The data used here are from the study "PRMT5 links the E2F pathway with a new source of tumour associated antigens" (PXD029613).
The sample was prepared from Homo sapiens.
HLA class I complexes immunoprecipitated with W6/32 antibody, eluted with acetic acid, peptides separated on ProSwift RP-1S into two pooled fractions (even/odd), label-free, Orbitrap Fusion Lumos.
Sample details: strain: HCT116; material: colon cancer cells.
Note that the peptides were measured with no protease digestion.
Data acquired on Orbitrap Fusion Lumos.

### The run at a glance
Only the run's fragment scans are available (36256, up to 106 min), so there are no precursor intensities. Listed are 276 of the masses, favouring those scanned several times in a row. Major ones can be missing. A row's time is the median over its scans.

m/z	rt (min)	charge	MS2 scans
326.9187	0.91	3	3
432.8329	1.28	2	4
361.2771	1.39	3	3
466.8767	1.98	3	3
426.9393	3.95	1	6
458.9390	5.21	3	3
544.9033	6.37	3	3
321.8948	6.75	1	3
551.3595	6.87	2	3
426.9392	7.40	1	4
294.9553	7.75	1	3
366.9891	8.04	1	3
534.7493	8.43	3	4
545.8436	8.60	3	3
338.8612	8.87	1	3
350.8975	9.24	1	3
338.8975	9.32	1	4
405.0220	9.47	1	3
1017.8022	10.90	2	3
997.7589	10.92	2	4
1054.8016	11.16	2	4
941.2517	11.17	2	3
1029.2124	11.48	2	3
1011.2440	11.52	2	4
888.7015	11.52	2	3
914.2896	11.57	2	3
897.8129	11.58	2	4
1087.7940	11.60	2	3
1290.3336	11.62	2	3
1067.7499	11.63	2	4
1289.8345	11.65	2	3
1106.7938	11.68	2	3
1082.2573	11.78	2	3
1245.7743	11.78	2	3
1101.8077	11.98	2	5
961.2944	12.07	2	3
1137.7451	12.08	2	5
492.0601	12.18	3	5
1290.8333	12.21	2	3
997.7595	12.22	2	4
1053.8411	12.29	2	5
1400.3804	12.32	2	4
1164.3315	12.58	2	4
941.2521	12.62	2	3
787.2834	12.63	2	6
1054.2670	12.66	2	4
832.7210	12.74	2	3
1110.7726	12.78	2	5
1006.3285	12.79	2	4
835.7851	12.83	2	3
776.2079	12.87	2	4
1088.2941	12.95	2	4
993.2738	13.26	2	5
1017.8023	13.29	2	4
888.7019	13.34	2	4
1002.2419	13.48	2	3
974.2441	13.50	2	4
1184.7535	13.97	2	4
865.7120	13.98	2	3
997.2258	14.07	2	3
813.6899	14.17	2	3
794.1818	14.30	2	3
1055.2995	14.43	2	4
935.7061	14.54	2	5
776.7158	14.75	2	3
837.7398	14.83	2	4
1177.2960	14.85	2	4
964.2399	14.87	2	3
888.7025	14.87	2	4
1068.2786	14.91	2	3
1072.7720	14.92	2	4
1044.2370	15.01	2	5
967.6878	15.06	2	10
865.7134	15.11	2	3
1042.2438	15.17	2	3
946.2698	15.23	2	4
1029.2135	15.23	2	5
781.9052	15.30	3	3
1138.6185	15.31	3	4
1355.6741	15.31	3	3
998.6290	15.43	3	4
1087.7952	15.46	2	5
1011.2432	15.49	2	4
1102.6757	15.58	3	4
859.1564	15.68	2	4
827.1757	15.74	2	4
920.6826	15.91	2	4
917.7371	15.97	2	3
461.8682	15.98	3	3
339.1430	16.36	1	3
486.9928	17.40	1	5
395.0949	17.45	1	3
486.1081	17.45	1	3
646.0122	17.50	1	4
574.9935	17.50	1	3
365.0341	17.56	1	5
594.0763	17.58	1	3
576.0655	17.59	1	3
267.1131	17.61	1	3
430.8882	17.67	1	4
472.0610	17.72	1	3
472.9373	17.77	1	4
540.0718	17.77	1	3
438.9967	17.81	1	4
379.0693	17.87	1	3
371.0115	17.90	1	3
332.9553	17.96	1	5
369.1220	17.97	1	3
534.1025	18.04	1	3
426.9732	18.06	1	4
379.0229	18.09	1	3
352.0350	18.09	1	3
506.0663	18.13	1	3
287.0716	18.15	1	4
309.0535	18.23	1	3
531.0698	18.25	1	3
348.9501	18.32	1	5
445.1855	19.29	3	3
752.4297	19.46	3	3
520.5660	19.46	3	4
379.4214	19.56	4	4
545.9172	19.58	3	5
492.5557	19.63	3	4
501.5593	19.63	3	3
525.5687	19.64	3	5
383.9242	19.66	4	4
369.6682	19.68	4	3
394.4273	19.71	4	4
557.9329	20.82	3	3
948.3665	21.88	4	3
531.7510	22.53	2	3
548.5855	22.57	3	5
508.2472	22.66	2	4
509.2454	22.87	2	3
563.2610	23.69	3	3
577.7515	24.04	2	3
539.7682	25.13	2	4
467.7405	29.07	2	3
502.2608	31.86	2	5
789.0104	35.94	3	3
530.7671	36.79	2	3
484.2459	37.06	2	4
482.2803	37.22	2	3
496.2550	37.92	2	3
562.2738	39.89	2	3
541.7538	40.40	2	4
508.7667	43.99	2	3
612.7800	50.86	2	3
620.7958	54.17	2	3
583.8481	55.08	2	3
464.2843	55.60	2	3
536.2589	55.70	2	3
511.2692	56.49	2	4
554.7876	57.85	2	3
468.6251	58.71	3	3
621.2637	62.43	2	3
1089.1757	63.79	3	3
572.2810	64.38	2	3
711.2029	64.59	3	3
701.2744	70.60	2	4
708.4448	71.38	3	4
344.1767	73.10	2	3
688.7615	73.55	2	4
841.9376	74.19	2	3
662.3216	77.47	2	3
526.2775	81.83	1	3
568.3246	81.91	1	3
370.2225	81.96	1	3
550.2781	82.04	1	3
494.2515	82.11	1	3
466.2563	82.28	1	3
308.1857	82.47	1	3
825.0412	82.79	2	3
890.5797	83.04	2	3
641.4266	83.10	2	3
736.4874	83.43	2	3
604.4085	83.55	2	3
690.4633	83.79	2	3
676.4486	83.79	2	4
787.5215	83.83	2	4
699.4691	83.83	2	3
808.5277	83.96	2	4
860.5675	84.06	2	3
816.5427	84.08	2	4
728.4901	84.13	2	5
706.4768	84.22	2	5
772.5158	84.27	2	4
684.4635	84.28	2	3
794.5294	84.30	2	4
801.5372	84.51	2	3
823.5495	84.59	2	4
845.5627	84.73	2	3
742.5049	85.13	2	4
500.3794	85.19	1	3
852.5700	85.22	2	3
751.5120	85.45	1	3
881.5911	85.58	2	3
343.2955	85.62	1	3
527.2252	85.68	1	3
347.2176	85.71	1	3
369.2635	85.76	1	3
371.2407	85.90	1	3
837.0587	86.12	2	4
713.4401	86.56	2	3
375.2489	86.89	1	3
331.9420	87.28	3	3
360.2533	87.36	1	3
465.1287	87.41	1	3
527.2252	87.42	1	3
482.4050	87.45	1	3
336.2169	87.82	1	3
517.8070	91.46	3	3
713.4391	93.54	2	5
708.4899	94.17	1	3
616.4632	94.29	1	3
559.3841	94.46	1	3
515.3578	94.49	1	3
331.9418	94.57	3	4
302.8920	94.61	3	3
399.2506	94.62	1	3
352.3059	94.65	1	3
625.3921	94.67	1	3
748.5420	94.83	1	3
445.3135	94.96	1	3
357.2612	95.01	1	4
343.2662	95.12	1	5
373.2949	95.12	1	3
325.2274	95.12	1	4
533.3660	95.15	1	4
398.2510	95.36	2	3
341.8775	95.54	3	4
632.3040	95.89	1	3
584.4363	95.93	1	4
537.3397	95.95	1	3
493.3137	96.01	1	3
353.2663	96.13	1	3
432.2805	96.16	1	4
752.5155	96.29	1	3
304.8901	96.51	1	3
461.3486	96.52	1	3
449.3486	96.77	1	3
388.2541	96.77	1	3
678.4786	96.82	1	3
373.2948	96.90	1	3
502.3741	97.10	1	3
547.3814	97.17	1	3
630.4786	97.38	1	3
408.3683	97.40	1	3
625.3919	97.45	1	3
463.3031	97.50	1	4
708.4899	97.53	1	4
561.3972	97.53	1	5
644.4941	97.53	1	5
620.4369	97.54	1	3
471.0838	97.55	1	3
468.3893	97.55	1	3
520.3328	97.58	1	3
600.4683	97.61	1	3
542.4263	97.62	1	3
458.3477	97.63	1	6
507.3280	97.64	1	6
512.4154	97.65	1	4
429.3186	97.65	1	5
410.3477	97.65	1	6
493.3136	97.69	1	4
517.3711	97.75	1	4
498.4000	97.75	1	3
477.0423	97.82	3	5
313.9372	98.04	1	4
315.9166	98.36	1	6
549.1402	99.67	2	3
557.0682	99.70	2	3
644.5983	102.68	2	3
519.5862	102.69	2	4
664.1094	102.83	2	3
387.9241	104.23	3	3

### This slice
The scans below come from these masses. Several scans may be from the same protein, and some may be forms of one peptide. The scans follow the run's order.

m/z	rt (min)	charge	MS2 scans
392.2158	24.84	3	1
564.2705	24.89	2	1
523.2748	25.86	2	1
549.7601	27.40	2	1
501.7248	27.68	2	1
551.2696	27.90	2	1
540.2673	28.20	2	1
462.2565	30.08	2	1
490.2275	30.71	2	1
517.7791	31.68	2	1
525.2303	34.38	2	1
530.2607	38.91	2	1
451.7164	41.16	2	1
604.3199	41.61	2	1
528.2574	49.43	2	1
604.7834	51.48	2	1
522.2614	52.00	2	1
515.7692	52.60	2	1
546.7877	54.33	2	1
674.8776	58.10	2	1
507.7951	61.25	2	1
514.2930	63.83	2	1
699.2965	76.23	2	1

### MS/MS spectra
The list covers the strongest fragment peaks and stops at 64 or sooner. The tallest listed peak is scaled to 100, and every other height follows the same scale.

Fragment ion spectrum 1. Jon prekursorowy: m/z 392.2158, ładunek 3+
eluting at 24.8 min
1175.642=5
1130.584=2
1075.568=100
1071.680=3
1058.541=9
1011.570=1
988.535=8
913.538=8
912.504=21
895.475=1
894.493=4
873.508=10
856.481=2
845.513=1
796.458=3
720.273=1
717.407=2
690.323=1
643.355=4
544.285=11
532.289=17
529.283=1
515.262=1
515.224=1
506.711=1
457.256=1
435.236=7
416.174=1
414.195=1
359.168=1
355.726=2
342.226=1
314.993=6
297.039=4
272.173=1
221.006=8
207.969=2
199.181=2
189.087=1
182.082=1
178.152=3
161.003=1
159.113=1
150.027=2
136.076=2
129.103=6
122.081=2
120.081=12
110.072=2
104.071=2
Fragment annotation: Imm-Y (136.076) | a2 (159.113) | y1 (182.082) | internal RGK (342.226) | internal SDR (359.168) | y3 (435.236) | internal DRGK (457.256) | b5 (515.262) | y9-18^2 (529.283) | y4 (532.289) | b6 (643.355) | y6 (717.407) | y7-17 (856.481) | y7 (873.508) | y8 (988.535) | y9-17 (1058.541) | y9 (1075.568)
Call: VSDRGKPPRY
Reliability: confident, 99%
Protein: Protocadherin-1 (PCDH1, Q08174)

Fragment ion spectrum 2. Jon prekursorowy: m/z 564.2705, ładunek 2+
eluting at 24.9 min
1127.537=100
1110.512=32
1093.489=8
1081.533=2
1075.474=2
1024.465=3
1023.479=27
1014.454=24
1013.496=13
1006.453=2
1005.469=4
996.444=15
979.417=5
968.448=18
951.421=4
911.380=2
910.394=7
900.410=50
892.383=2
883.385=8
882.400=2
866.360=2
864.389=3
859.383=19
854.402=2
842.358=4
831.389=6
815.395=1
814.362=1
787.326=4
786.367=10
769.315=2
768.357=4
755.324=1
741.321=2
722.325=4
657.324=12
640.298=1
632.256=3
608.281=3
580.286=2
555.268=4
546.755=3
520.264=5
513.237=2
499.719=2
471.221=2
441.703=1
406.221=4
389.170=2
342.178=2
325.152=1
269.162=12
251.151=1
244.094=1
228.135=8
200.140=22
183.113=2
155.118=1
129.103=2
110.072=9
Fragment annotation: Imm-H (110.072) | a2 (200.140) | b2 (228.135) | internal NE (244.094) | y2-18 (251.151) | y2 (269.162) | b3-17 (325.152) | b3 (342.178) | internal HNH (389.170) | y3 (406.221) | y7-18^2 (441.703) | b4 (471.221) | y4 (520.264) | parent-18^2 (555.268) | a5 (580.286) | b5 (608.281) | y5-17 (640.298) | y5 (657.324) | b6 (722.325) | y6-18 (768.357) | y6 (786.367) | a7 (831.389) | b7-17 (842.358) | b7 (859.383) | y7-18 (882.400) | y7-17 (883.385) | y7 (900.410) | a8 (968.448) | b8-17 (979.417) | b8 (996.444) | y8 (1013.496) | parent (1127.537)
Call: NLNEHNHHL
Reliability: confident, 99%
Protein: C-terminal-binding protein 2 (CTBP2, P56545)

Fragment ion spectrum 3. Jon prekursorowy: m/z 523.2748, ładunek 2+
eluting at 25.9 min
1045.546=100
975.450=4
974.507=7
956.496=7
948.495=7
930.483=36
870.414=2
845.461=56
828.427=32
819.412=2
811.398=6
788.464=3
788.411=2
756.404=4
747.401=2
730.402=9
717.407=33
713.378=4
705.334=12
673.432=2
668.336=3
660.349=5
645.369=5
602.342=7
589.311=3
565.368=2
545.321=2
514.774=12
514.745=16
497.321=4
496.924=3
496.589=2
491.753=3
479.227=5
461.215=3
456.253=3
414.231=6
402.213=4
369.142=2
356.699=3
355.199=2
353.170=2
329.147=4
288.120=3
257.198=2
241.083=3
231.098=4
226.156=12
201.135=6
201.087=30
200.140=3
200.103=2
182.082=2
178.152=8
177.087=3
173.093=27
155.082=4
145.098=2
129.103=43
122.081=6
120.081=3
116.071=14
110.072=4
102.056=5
Fragment annotation: Imm-E (102.056) | y1 (116.071) | a2 (173.093) | b2 (201.087) | y2-18 (226.156) | b3 (329.147) | b6^2 (353.170) | b4-17 (369.142) | y4 (497.321) | internal YRPK (545.321) | b6 (705.334) | y6 (717.407) | y7 (845.461) | b8 (930.483) | y8-18 (956.496) | y8 (974.507) | parent (1045.546)
Call: AEQGYRPKP
Reliability: confident, 99%
Protein: Trichoplein keratin filament-binding protein (TCHP, Q9BT92)

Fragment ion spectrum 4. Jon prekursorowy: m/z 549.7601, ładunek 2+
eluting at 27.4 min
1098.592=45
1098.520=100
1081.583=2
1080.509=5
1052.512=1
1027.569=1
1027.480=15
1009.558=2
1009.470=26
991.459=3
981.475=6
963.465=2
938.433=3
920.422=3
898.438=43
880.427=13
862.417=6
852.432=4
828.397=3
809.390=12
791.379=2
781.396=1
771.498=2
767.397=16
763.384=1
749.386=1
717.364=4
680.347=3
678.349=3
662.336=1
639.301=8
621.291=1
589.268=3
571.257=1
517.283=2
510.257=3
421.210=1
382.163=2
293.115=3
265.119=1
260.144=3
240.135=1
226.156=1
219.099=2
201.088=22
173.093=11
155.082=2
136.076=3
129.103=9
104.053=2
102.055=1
Fragment annotation: Imm-E (102.055) | Imm-M (104.053) | Imm-Y (136.076) | a2 (173.093) | b2 (201.088) | y2 (219.099) | internal MK (260.144) | internal YE-28 (265.119) | internal YE (293.115) | y3 (382.163) | internal EKY (421.210) | y4 (510.257) | internal MKEK (517.283) | b5-18 (571.257) | b5 (589.268) | y5-18 (621.291) | y5 (639.301) | b6 (717.364) | y6-18 (749.386) | y6 (767.397) | a7 (852.432) | b7-18 (862.417) | b7 (880.427) | y7 (898.438) | a8 (981.475) | b8-18 (991.459) | b8 (1009.470) | y8 (1027.480) | parent (1098.520)
Call: AEMKEKYEA
Reliability: confident, 99%
Protein: c-Myc-binding protein (MYCBP, Q99417)

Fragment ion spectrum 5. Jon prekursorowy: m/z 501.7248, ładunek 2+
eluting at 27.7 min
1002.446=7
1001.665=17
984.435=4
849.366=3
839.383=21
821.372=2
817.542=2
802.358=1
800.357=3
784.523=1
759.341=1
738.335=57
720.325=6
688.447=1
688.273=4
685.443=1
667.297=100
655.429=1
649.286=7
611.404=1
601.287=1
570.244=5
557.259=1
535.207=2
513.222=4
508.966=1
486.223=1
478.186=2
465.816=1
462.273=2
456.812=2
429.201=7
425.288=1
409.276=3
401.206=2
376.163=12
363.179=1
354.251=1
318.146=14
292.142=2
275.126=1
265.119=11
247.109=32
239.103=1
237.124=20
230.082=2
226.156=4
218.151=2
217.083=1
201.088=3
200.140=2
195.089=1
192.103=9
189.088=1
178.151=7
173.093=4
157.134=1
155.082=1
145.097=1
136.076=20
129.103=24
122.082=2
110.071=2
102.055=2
Fragment annotation: Imm-H (110.071) | Imm-Y (136.076) | internal TA-28 (145.097) | internal PG (155.082) | internal TA (173.093) | internal GH (195.089) | a2 (237.124) | y2 (239.103) | b2-18 (247.109) | b2 (265.119) | internal HH (275.126) | internal PGH (292.142) | b3-18 (318.146) | internal APGH (363.179) | y3 (376.163) | internal PGHH (429.201) | internal PGHHG (486.223) | y4 (513.222) | y5 (570.244) | y6 (667.297) | y7 (738.335) | b8 (821.372) | y8 (839.383) | parent (1002.446)
Call: YTAPGHHGY
Reliability: confident, 99%
Protein: Histone acetyltransferase KAT6B (KAT6B, Q8WYB5)

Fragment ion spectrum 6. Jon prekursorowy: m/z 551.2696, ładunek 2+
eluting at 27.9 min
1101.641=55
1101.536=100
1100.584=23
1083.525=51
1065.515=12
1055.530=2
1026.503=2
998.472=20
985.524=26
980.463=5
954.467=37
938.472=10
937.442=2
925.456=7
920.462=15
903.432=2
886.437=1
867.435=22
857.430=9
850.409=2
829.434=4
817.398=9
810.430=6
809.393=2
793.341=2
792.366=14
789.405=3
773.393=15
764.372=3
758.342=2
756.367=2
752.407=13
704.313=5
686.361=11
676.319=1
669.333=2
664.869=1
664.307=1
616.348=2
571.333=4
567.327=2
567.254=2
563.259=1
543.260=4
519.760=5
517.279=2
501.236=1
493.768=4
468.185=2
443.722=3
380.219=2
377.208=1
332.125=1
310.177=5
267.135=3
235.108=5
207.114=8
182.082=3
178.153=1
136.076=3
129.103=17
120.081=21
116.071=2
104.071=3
Fragment annotation: Imm-F (120.081) | Imm-Y (136.076) | y1 (182.082) | a2 (207.114) | b2 (235.108) | y2 (310.177) | b3-18 (332.125) | b5 (563.259) | b6 (664.307) | y6 (752.407) | a7 (764.372) | b7 (792.366) | y7-17 (850.409) | y7 (867.435) | b8-17 (903.432) | b8 (920.462) | y8-17 (937.442) | y8 (954.467) | parent (1101.536)
Call: FSDGRTQKY
Reliability: confident, 99%
Protein: BCLAF1 and THRAP3 family member 3 (BCLAF3, A2AJT9)

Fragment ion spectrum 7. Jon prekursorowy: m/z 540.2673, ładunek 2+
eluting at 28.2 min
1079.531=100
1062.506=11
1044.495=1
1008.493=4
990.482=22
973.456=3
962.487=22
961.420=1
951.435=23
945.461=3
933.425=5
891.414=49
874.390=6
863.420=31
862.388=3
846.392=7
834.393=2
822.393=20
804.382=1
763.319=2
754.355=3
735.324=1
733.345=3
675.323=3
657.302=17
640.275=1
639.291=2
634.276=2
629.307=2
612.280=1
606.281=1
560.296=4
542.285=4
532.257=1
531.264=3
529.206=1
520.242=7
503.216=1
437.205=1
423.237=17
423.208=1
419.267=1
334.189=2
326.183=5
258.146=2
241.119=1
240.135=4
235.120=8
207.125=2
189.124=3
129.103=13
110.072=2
Fragment annotation: Imm-H (110.072) | y2 (189.124) | internal HP-28 (207.125) | internal HP (235.120) | b2-18 (240.135) | b2-17 (241.119) | b2 (258.146) | y3 (326.183) | internal PHV (334.189) | y4 (423.237) | b7-18^2 (437.205) | b4-17 (503.216) | b4 (520.242) | internal EFDH (529.206) | parent-18^2 (531.264) | y5 (560.296) | a5 (629.307) | b5-18 (639.291) | b5-17 (640.275) | b5 (657.302) | y6 (675.323) | b6 (754.355) | y7-18 (804.382) | y7 (822.393) | a7 (863.420) | b7-17 (874.390) | b7 (891.414) | y8-18 (933.425) | y8 (951.435) | a8 (962.487) | b8-17 (973.456) | b8 (990.482) | parent (1079.531)
Call: KEFDHPHVA
Reliability: confident, 99%
Protein: Tyrosine-protein kinase receptor TYRO3 (TYRO3, Q06418)

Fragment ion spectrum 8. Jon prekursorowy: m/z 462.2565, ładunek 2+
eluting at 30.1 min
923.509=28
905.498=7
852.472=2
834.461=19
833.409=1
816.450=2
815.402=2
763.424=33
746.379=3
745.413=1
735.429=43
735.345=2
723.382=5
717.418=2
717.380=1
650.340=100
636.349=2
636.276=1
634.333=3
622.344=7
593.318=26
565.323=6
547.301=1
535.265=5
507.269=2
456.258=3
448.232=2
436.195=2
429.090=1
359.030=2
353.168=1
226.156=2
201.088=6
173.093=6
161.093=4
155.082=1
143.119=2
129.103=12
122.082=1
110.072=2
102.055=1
Fragment annotation: Imm-H (110.072) | y2 (161.093) | a5 (565.323) | b5 (593.318) | a6 (622.344) | b6 (650.340) | a7 (735.429) | b7-18 (745.413) | b7 (763.424) | b8-18 (816.450) | b8 (834.461) | y8 (852.472) | parent (923.509)
Call: AHRIDGLAA
Reliability: probable, 90%
Not ruled out: RELGHGALA (unlikely, 10%)
More than one sequence is compatible with the scan.

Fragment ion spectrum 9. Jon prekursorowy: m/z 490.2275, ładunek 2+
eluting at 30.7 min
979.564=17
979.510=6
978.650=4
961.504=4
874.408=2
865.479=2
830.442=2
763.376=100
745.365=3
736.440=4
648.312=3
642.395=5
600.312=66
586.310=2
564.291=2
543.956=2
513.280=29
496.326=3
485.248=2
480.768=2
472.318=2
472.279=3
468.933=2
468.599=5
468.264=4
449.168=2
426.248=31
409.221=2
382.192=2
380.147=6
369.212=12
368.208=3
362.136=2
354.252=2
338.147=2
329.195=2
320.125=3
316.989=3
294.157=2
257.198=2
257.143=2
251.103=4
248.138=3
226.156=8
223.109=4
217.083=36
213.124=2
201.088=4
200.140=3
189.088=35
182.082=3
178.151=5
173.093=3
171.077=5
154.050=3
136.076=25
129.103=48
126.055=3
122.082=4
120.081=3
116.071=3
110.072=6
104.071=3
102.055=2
Fragment annotation: Imm-E (102.055) | y1 (116.071) | Imm-Y (136.076) | a2 (189.088) | b2 (217.083) | internal YS-28 (223.109) | y5-18^2 (248.138) | internal YS (251.103) | y5^2 (257.143) | y3 (329.195) | b3-18 (362.136) | b3 (380.147) | y7^2 (382.192) | y4-17 (409.221) | y4 (426.248) | b4-18 (449.168) | y5 (513.280) | y6 (600.312) | y7-18 (745.365) | y7 (763.376) | y8-18 (874.408)
Call: SEYSSPGRP
Reliability: confident, 99%
Protein: E3 ubiquitin-protein ligase SMURF2 (SMURF2, Q9HAU4)

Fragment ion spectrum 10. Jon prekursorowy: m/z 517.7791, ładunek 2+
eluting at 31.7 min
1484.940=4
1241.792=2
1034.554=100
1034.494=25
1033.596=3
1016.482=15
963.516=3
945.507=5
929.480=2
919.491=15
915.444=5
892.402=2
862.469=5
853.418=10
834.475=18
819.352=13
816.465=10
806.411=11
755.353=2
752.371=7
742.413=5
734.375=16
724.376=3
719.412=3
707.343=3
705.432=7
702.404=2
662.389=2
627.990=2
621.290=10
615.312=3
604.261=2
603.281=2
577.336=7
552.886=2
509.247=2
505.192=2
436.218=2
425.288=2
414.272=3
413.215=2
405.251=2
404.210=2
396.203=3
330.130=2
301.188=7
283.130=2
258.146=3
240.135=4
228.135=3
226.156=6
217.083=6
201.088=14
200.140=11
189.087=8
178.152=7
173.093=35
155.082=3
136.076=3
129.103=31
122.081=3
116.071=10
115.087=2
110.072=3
Fragment annotation: y1 (116.071) | Imm-Y (136.076) | y2-18 (155.082) | y2 (173.093) | b2 (201.088) | y3 (301.188) | b3 (330.130) | internal KYI (405.251) | y4 (414.272) | y5 (577.336) | b5-18 (603.281) | b5-17 (604.261) | b5 (621.290) | y6 (705.432) | b6 (734.375) | y7-18 (816.465) | y7 (834.475) | b7 (862.469) | b8 (919.491) | y8-18 (945.507) | y8 (963.516) | parent (1034.554)
Call: AEEKYIKGP
Reliability: confident, 99%
Protein: PWWP domain-containing DNA repair factor 3A (PWWP3A, Q2TAK8)

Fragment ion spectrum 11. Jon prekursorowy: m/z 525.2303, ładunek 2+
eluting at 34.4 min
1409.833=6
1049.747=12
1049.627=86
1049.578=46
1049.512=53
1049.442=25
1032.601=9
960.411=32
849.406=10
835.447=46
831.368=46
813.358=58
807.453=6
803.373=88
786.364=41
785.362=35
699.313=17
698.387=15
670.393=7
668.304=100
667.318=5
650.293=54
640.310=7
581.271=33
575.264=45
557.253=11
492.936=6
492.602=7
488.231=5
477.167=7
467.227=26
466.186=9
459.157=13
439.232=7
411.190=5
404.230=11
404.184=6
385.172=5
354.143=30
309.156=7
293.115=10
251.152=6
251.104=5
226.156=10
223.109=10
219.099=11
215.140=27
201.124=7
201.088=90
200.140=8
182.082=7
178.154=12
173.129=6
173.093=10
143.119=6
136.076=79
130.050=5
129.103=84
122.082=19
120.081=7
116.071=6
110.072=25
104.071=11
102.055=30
Fragment annotation: Imm-E (102.055) | Imm-H (110.072) | Imm-Y (136.076) | y2-18 (201.088) | y2 (219.099) | b3 (354.143) | a4 (439.232) | b4 (467.227) | b5 (581.271) | a6 (640.310) | b6-18 (650.293) | b6 (668.304) | a7 (803.373) | b7-18 (813.358) | b7 (831.368) | b8 (960.411)
Call: SEHLNSYEA
Reliability: confident, 99%
Protein: TBC1 domain family member 15 (TBC1D15, Q8TC07)

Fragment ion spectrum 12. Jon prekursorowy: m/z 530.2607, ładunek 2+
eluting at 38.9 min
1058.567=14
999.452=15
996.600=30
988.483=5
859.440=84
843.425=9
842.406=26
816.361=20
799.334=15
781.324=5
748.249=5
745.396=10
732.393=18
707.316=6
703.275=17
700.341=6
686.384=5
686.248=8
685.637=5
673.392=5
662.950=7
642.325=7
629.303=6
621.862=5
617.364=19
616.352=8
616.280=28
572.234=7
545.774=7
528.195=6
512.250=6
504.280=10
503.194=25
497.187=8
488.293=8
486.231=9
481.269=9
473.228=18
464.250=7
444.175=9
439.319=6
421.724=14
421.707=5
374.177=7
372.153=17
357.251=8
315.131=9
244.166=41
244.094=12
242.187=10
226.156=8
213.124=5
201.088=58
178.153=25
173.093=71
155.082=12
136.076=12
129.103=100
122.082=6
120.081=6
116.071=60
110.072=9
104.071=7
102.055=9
Fragment annotation: Imm-E (102.055) | y1 (116.071) | a2 (173.093) | b2 (201.088) | y2-18 (226.156) | internal LK (242.187) | internal EN (244.094) | y2 (244.166) | b3 (315.131) | y3 (357.251) | internal NEQ (372.153) | y7-17^2 (421.707) | b4 (444.175) | y8-17^2 (486.231) | y4 (488.293) | internal NEQM (503.194) | b5 (572.234) | y5 (616.352) | b6-17 (686.248) | b6 (703.275) | y6 (745.396) | b7-17 (799.334) | b7 (816.361) | y7-17 (842.406) | y7 (859.440) | y8 (988.483)
Call: AENEQMLKP
Reliability: confident, 99%
Protein: Transformation/transcription domain-associated protein (TRRAP, Q9Y4A5)

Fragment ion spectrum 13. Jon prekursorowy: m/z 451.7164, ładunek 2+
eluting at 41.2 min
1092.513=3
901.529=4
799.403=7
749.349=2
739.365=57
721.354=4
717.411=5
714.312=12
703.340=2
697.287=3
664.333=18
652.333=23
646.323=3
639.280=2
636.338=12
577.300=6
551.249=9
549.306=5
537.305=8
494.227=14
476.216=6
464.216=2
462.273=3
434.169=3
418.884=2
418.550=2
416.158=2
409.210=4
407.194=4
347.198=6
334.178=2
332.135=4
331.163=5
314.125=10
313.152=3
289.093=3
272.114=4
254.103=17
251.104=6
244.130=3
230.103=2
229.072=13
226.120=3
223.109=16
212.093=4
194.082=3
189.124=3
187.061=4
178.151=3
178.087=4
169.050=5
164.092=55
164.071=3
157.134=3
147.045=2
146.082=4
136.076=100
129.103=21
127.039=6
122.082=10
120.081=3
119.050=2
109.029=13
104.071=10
Fragment annotation: Imm-Y (136.076) | y2 (189.124) | a2 (223.109) | internal DK (244.130) | b2 (251.104) | internal SDK-18 (313.152) | internal SDK (331.163) | internal YGL (334.178) | internal DKY (407.194) | y4 (409.210) | internal KYGL (462.273) | internal DKYG (464.216) | b4-18 (476.216) | b4 (494.227) | y5 (537.305) | b5-18 (639.280) | y6 (652.333) | b6-17 (697.287) | b6 (714.312) | y7-18 (721.354) | y7 (739.365)
Call: YSDKYGLG
Reliability: confident, 99%
Protein: Serine/threonine-protein kinase PLK1 (PLK1, P53350)

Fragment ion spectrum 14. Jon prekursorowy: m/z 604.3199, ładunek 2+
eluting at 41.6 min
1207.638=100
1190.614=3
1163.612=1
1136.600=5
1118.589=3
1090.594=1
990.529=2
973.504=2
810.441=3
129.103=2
Fragment annotation: b6-17 (810.441) | b7-17 (973.504) | b7 (990.529) | a8 (1090.594) | b8 (1118.589) | parent (1207.638)
Call: RRNTWLYQA
Reliability: probable, 90%
Protein: C-terminal-binding protein 2 (CTBP2, P56545)

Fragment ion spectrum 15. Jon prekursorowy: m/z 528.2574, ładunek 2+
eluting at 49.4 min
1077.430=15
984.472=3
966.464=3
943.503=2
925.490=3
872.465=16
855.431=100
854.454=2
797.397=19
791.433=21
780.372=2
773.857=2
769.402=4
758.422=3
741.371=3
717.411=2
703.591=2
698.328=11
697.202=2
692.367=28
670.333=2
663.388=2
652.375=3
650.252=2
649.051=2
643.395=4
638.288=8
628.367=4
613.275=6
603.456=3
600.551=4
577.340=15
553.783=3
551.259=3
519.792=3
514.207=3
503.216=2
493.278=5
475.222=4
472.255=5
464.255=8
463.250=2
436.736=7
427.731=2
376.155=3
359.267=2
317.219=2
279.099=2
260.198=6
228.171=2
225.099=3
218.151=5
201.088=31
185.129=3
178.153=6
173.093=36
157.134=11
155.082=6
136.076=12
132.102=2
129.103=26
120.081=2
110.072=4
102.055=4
Fragment annotation: Imm-E (102.055) | Imm-Y (136.076) | a2 (173.093) | b2 (201.088) | y2 (218.151) | internal VK (228.171) | internal YD (279.099) | y3 (317.219) | internal DLM(ox) (376.155) | y4 (464.255) | b8-17^2 (475.222) | y5 (577.340) | y6-64 (628.367) | y6 (692.367) | y7-64 (791.433) | y7 (855.431) | b8 (966.464) | y8 (984.472)
Call: AEYDLM(ox)VKA
Reliability: confident, 99%
Protein: Protocadherin Fat 1 (FAT1, Q14517)

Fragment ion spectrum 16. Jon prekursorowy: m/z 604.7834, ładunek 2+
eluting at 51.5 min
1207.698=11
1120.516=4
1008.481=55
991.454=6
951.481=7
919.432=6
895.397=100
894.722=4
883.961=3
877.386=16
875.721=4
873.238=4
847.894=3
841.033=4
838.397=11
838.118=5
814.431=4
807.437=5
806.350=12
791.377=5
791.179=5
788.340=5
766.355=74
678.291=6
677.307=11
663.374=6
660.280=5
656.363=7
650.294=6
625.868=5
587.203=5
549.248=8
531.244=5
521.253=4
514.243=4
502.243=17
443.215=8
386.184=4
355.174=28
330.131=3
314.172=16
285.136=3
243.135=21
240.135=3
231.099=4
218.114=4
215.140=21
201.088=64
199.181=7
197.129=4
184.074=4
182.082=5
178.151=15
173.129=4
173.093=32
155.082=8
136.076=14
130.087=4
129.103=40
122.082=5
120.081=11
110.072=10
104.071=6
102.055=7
Fragment annotation: Imm-E (102.055) | Imm-H (110.072) | Imm-F (120.081) | Imm-Y (136.076) | a2 (173.093) | b2 (201.088) | internal EI-28 (215.140) | y2 (218.114) | internal EI (243.135) | internal FH (285.136) | b3 (314.172) | y3 (355.174) | internal TFH (386.184) | b4 (443.215) | y4 (502.243) | internal TFHQ (514.243) | internal YTFH (549.248) | y6 (766.355) | y7-18 (877.386) | y7 (895.397) | b8 (991.454) | y8 (1008.481)
Call: AEIEYTFHQA
Reliability: confident, 99%
Protein: Protocadherin-1 (PCDH1, Q08174)

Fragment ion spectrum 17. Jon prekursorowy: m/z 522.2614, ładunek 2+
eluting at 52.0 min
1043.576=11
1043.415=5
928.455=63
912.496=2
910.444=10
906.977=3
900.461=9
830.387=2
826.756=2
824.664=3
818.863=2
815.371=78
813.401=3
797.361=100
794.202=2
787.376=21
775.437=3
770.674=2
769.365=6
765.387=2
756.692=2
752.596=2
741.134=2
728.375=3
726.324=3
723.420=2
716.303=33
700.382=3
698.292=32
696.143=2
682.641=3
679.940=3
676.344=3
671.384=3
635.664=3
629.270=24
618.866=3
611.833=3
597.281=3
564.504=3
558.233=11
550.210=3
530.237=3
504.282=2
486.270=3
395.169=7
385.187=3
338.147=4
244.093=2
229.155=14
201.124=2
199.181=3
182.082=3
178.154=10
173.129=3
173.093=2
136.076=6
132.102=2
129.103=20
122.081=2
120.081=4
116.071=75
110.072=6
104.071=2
Fragment annotation: Imm-H (110.072) | y1 (116.071) | Imm-Y (136.076) | a2 (173.093) | y2 (229.155) | b3 (338.147) | b4 (395.169) | a5 (530.237) | b5 (558.233) | b6 (629.270) | b7-18 (698.292) | b7 (716.303) | a8 (787.376) | b8-18 (797.361) | b8 (815.371) | a9 (900.461) | b9-18 (910.444) | b9 (928.455)
Call: AEHGYASVLP
Reliability: confident, 99%
Protein: Max dimerization protein 4 (MXD4, Q14582)

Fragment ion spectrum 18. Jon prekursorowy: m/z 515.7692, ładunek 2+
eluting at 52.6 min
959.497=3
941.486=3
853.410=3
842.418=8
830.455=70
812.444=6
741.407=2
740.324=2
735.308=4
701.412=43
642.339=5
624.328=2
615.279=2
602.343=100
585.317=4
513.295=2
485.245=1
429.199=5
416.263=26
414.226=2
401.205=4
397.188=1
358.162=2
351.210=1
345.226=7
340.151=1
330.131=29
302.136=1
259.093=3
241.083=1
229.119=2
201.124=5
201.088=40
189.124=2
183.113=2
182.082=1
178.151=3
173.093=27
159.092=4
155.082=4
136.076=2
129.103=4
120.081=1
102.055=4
Fragment annotation: Imm-E (102.055) | Imm-W (159.092) | a2 (173.093) | y2 (189.124) | b2 (201.088) | internal EV-28 (201.124) | internal EV (229.119) | internal EE-18 (241.083) | internal EE (259.093) | a3 (302.136) | b3 (330.131) | internal EEV-18 (340.151) | y3 (345.226) | y6^2 (351.210) | internal EEV (358.162) | a4 (401.205) | internal WAR (414.226) | y4 (416.263) | b4 (429.199) | internal VWAR (513.295) | y5-17 (585.317) | y5 (602.343) | b5 (615.279) | y6 (701.412) | y7-18 (812.444) | y7 (830.455) | b7 (842.418) | b8 (941.486) | y8 (959.497)
Call: AEEVWARVA
Reliability: confident, 99%
Protein: Transmembrane protein 209 (TMEM209, Q96SK2)

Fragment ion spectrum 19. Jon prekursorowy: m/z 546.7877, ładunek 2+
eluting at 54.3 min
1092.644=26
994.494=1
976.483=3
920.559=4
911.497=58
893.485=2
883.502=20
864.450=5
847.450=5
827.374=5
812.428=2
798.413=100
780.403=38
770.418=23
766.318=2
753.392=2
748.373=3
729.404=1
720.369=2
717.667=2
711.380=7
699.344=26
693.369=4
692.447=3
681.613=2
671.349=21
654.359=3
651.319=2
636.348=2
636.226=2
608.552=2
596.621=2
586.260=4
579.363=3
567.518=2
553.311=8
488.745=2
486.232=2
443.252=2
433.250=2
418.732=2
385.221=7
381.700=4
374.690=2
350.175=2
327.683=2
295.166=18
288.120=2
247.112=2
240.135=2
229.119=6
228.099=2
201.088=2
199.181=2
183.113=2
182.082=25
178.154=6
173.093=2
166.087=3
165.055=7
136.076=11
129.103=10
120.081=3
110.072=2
Fragment annotation: Imm-Y (136.076) | internal AT (173.093) | y1 (182.082) | internal LD (229.119) | y2 (295.166) | b6^2 (327.683) | b3 (385.221) | b5 (553.311) | b6-18 (636.348) | b6 (654.359) | b7-18 (693.369) | b7 (711.380) | a8 (770.418) | b8-18 (780.403) | b8 (798.413) | a9 (883.502) | b9-18 (893.485) | b9 (911.497)
Call: RLDPATGSLY
Reliability: confident, 99%
Protein: Protocadherin Fat 1 (FAT1, Q14517)

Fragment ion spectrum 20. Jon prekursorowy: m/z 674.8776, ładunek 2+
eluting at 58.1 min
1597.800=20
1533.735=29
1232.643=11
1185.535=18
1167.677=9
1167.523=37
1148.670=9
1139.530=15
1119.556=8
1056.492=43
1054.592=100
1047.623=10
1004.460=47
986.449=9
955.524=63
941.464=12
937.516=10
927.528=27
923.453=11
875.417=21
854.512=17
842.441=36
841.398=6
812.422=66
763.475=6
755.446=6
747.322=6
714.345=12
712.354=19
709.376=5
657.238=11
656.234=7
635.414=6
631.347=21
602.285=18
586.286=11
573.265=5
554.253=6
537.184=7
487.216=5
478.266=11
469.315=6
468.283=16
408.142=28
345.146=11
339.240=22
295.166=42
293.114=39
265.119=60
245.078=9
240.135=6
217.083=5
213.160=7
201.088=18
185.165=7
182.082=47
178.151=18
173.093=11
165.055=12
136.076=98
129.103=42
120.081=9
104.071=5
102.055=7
Fragment annotation: Imm-E (102.055) | Imm-Y (136.076) | a2 (173.093) | y1 (182.082) | b2 (201.088) | y2 (295.166) | internal VQKI (469.315) | b9^2 (478.266) | b5 (487.216) | b6 (586.286) | y5 (635.414) | b7 (714.345) | y6 (763.475) | b8 (842.441) | a9 (927.528) | b9-18 (937.516) | b9 (955.524) | y9 (1047.623) | b10 (1054.592) | y10 (1148.670) | b11 (1167.677)
Call: AETGQVQKIVLY
Reliability: confident, 99%
Protein: Clathrin heavy chain 1 (CLTC, Q00610)

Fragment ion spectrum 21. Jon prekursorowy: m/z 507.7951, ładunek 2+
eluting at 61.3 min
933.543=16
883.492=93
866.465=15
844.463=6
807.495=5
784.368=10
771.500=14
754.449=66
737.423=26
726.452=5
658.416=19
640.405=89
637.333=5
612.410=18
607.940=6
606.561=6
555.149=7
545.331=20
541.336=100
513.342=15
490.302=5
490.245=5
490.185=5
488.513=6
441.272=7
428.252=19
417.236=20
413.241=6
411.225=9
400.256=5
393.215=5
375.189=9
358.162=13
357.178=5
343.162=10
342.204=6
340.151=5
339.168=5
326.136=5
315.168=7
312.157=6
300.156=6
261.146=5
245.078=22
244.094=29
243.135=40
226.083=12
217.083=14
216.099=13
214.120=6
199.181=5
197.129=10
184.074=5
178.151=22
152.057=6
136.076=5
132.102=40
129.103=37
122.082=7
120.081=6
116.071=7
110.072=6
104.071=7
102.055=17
Fragment annotation: Imm-E (102.055) | y1 (132.102) | internal VN (214.120) | internal NE-28 (216.099) | internal NE-18 (226.083) | y2-18 (243.135) | internal NE (244.094) | y2 (261.146) | internal ADL (300.156) | b3 (315.168) | internal DLL (342.204) | internal VNE (343.162) | y3-18 (357.178) | y3-17 (358.162) | y3 (375.189) | a4 (400.256) | b4-17 (411.225) | internal ADLL (413.241) | b4 (428.252) | internal DLLV (441.272) | a5 (513.342) | b5 (541.336) | a6 (612.410) | b6 (640.405) | a7 (726.452) | b7-17 (737.423) | b7 (754.449) | b8-17 (866.465) | b8 (883.492)
Call: KADLLVNEI
Reliability: confident, 99%
Protein: CBY1-interacting BAR domain-containing protein 1 (CIBAR1, A1XBS5)

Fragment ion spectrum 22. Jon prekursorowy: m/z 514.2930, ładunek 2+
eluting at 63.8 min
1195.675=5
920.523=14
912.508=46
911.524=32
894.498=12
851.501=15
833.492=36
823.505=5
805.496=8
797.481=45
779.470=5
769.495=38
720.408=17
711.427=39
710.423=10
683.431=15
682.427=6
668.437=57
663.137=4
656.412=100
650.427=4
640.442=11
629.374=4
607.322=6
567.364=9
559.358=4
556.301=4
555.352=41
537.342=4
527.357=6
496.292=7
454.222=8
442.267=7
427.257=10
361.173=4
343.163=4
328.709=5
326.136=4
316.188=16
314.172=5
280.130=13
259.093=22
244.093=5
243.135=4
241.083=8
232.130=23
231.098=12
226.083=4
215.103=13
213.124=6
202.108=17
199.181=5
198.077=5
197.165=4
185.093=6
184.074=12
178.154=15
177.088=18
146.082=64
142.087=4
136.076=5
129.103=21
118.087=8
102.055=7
Fragment annotation: a1 (102.055) | y2 (177.088) | a2 (231.098) | b2-18 (241.083) | b2 (259.093) | y6^2 (328.709) | internal ELPR (496.292) | y5 (559.358) | internal PRLLS (567.364) | b5-18 (607.322) | y6 (656.412) | b6-18 (720.408) | y7 (769.495) | a7 (823.505) | b7-18 (833.492) | b7 (851.501) | b8-18 (920.523)
Call: EELPRLLSA
Reliability: confident, 99%
Protein: Lactosylceramide 4-alpha-galactosyltransferase (A4GALT, Q9NPC4)

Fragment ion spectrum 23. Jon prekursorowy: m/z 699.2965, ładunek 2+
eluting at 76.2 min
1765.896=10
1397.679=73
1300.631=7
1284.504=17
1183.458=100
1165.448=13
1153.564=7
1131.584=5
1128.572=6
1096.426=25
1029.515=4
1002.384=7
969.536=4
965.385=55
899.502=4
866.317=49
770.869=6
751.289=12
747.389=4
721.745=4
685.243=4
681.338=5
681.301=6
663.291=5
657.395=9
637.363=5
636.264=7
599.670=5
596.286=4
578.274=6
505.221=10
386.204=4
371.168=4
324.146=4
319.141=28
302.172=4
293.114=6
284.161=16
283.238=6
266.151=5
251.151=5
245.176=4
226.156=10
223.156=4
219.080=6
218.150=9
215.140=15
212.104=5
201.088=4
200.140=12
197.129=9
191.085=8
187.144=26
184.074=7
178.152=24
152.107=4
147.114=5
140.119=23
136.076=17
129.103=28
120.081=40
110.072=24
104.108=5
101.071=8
Fragment annotation: Imm-H (110.072) | Imm-Y (136.076) | a2 (187.144) | internal SM-28 (191.085) | b2-18 (197.129) | b2 (215.140) | internal SM (219.080) | b3-18 (284.161) | b3 (302.172) | y2 (319.141) | internal WH (324.146) | y3 (505.221) | y4 (636.264) | y5 (751.289) | y6 (866.317) | y7 (965.385) | y8 (1096.426) | y9-18 (1165.448) | y9 (1183.458) | y10 (1284.504)
Call: LTSMVDDMWHY
Reliability: confident, 99%
Protein: Ubiquinone biosynthesis protein COQ9, mitochondrial (COQ9, O75208)

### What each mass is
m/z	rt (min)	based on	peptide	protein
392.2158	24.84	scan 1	VSDRGKPPRY	PCDH1
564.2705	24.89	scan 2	NLNEHNHHL	CTBP2
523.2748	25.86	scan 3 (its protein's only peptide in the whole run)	AEQGYRPKP	TCHP (rests on one peptide)
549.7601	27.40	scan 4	AEMKEKYEA	MYCBP
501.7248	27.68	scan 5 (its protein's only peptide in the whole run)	YTAPGHHGY	KAT6B (rests on one peptide)
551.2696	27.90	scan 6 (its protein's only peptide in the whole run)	FSDGRTQKY	BCLAF3 (rests on one peptide)
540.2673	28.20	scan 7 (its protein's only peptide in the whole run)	KEFDHPHVA	TYRO3 (rests on one peptide)
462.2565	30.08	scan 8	AHRIDGLAA	-
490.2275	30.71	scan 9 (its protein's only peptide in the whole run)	SEYSSPGRP	SMURF2 (rests on one peptide)
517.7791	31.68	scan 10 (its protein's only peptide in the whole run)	AEEKYIKGP	PWWP3A (rests on one peptide)
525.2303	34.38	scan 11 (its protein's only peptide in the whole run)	SEHLNSYEA	TBC1D15 (rests on one peptide)
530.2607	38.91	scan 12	AENEQMLKP	TRRAP
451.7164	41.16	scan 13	YSDKYGLG	PLK1
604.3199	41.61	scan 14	RRNTWLYQA	CTBP2
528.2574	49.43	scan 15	AEYDLM(ox)VKA	FAT1
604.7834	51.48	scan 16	AEIEYTFHQA	PCDH1
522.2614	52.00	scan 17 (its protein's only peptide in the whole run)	AEHGYASVLP	MXD4 (rests on one peptide)
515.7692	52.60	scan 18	AEEVWARVA	TMEM209
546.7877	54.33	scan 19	RLDPATGSLY	FAT1
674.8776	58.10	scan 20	AETGQVQKIVLY	CLTC
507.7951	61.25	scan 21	KADLLVNEI	CIBAR1
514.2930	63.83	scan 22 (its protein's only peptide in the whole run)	EELPRLLSA	A4GALT (rests on one peptide)
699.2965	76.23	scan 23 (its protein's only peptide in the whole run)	LTSMVDDMWHY	COQ9 (rests on one peptide)

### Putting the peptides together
- Scans 1 and 16: 2 peptides of Protocadherin-1 (PCDH1, Q08174). These scans cover residues 313-322 and 794-803 of its 1060 residues.
- Scans 2 and 14: 2 peptides of C-terminal-binding protein 2 (CTBP2, P56545). These scans cover residues 147-155 and 244-252 of its 445 residues.
- Scans 15 and 19: 2 peptides of Protocadherin Fat 1 (FAT1, Q14517). These scans cover residues 1506-1515 and 1631-1639 of its 4588 residues.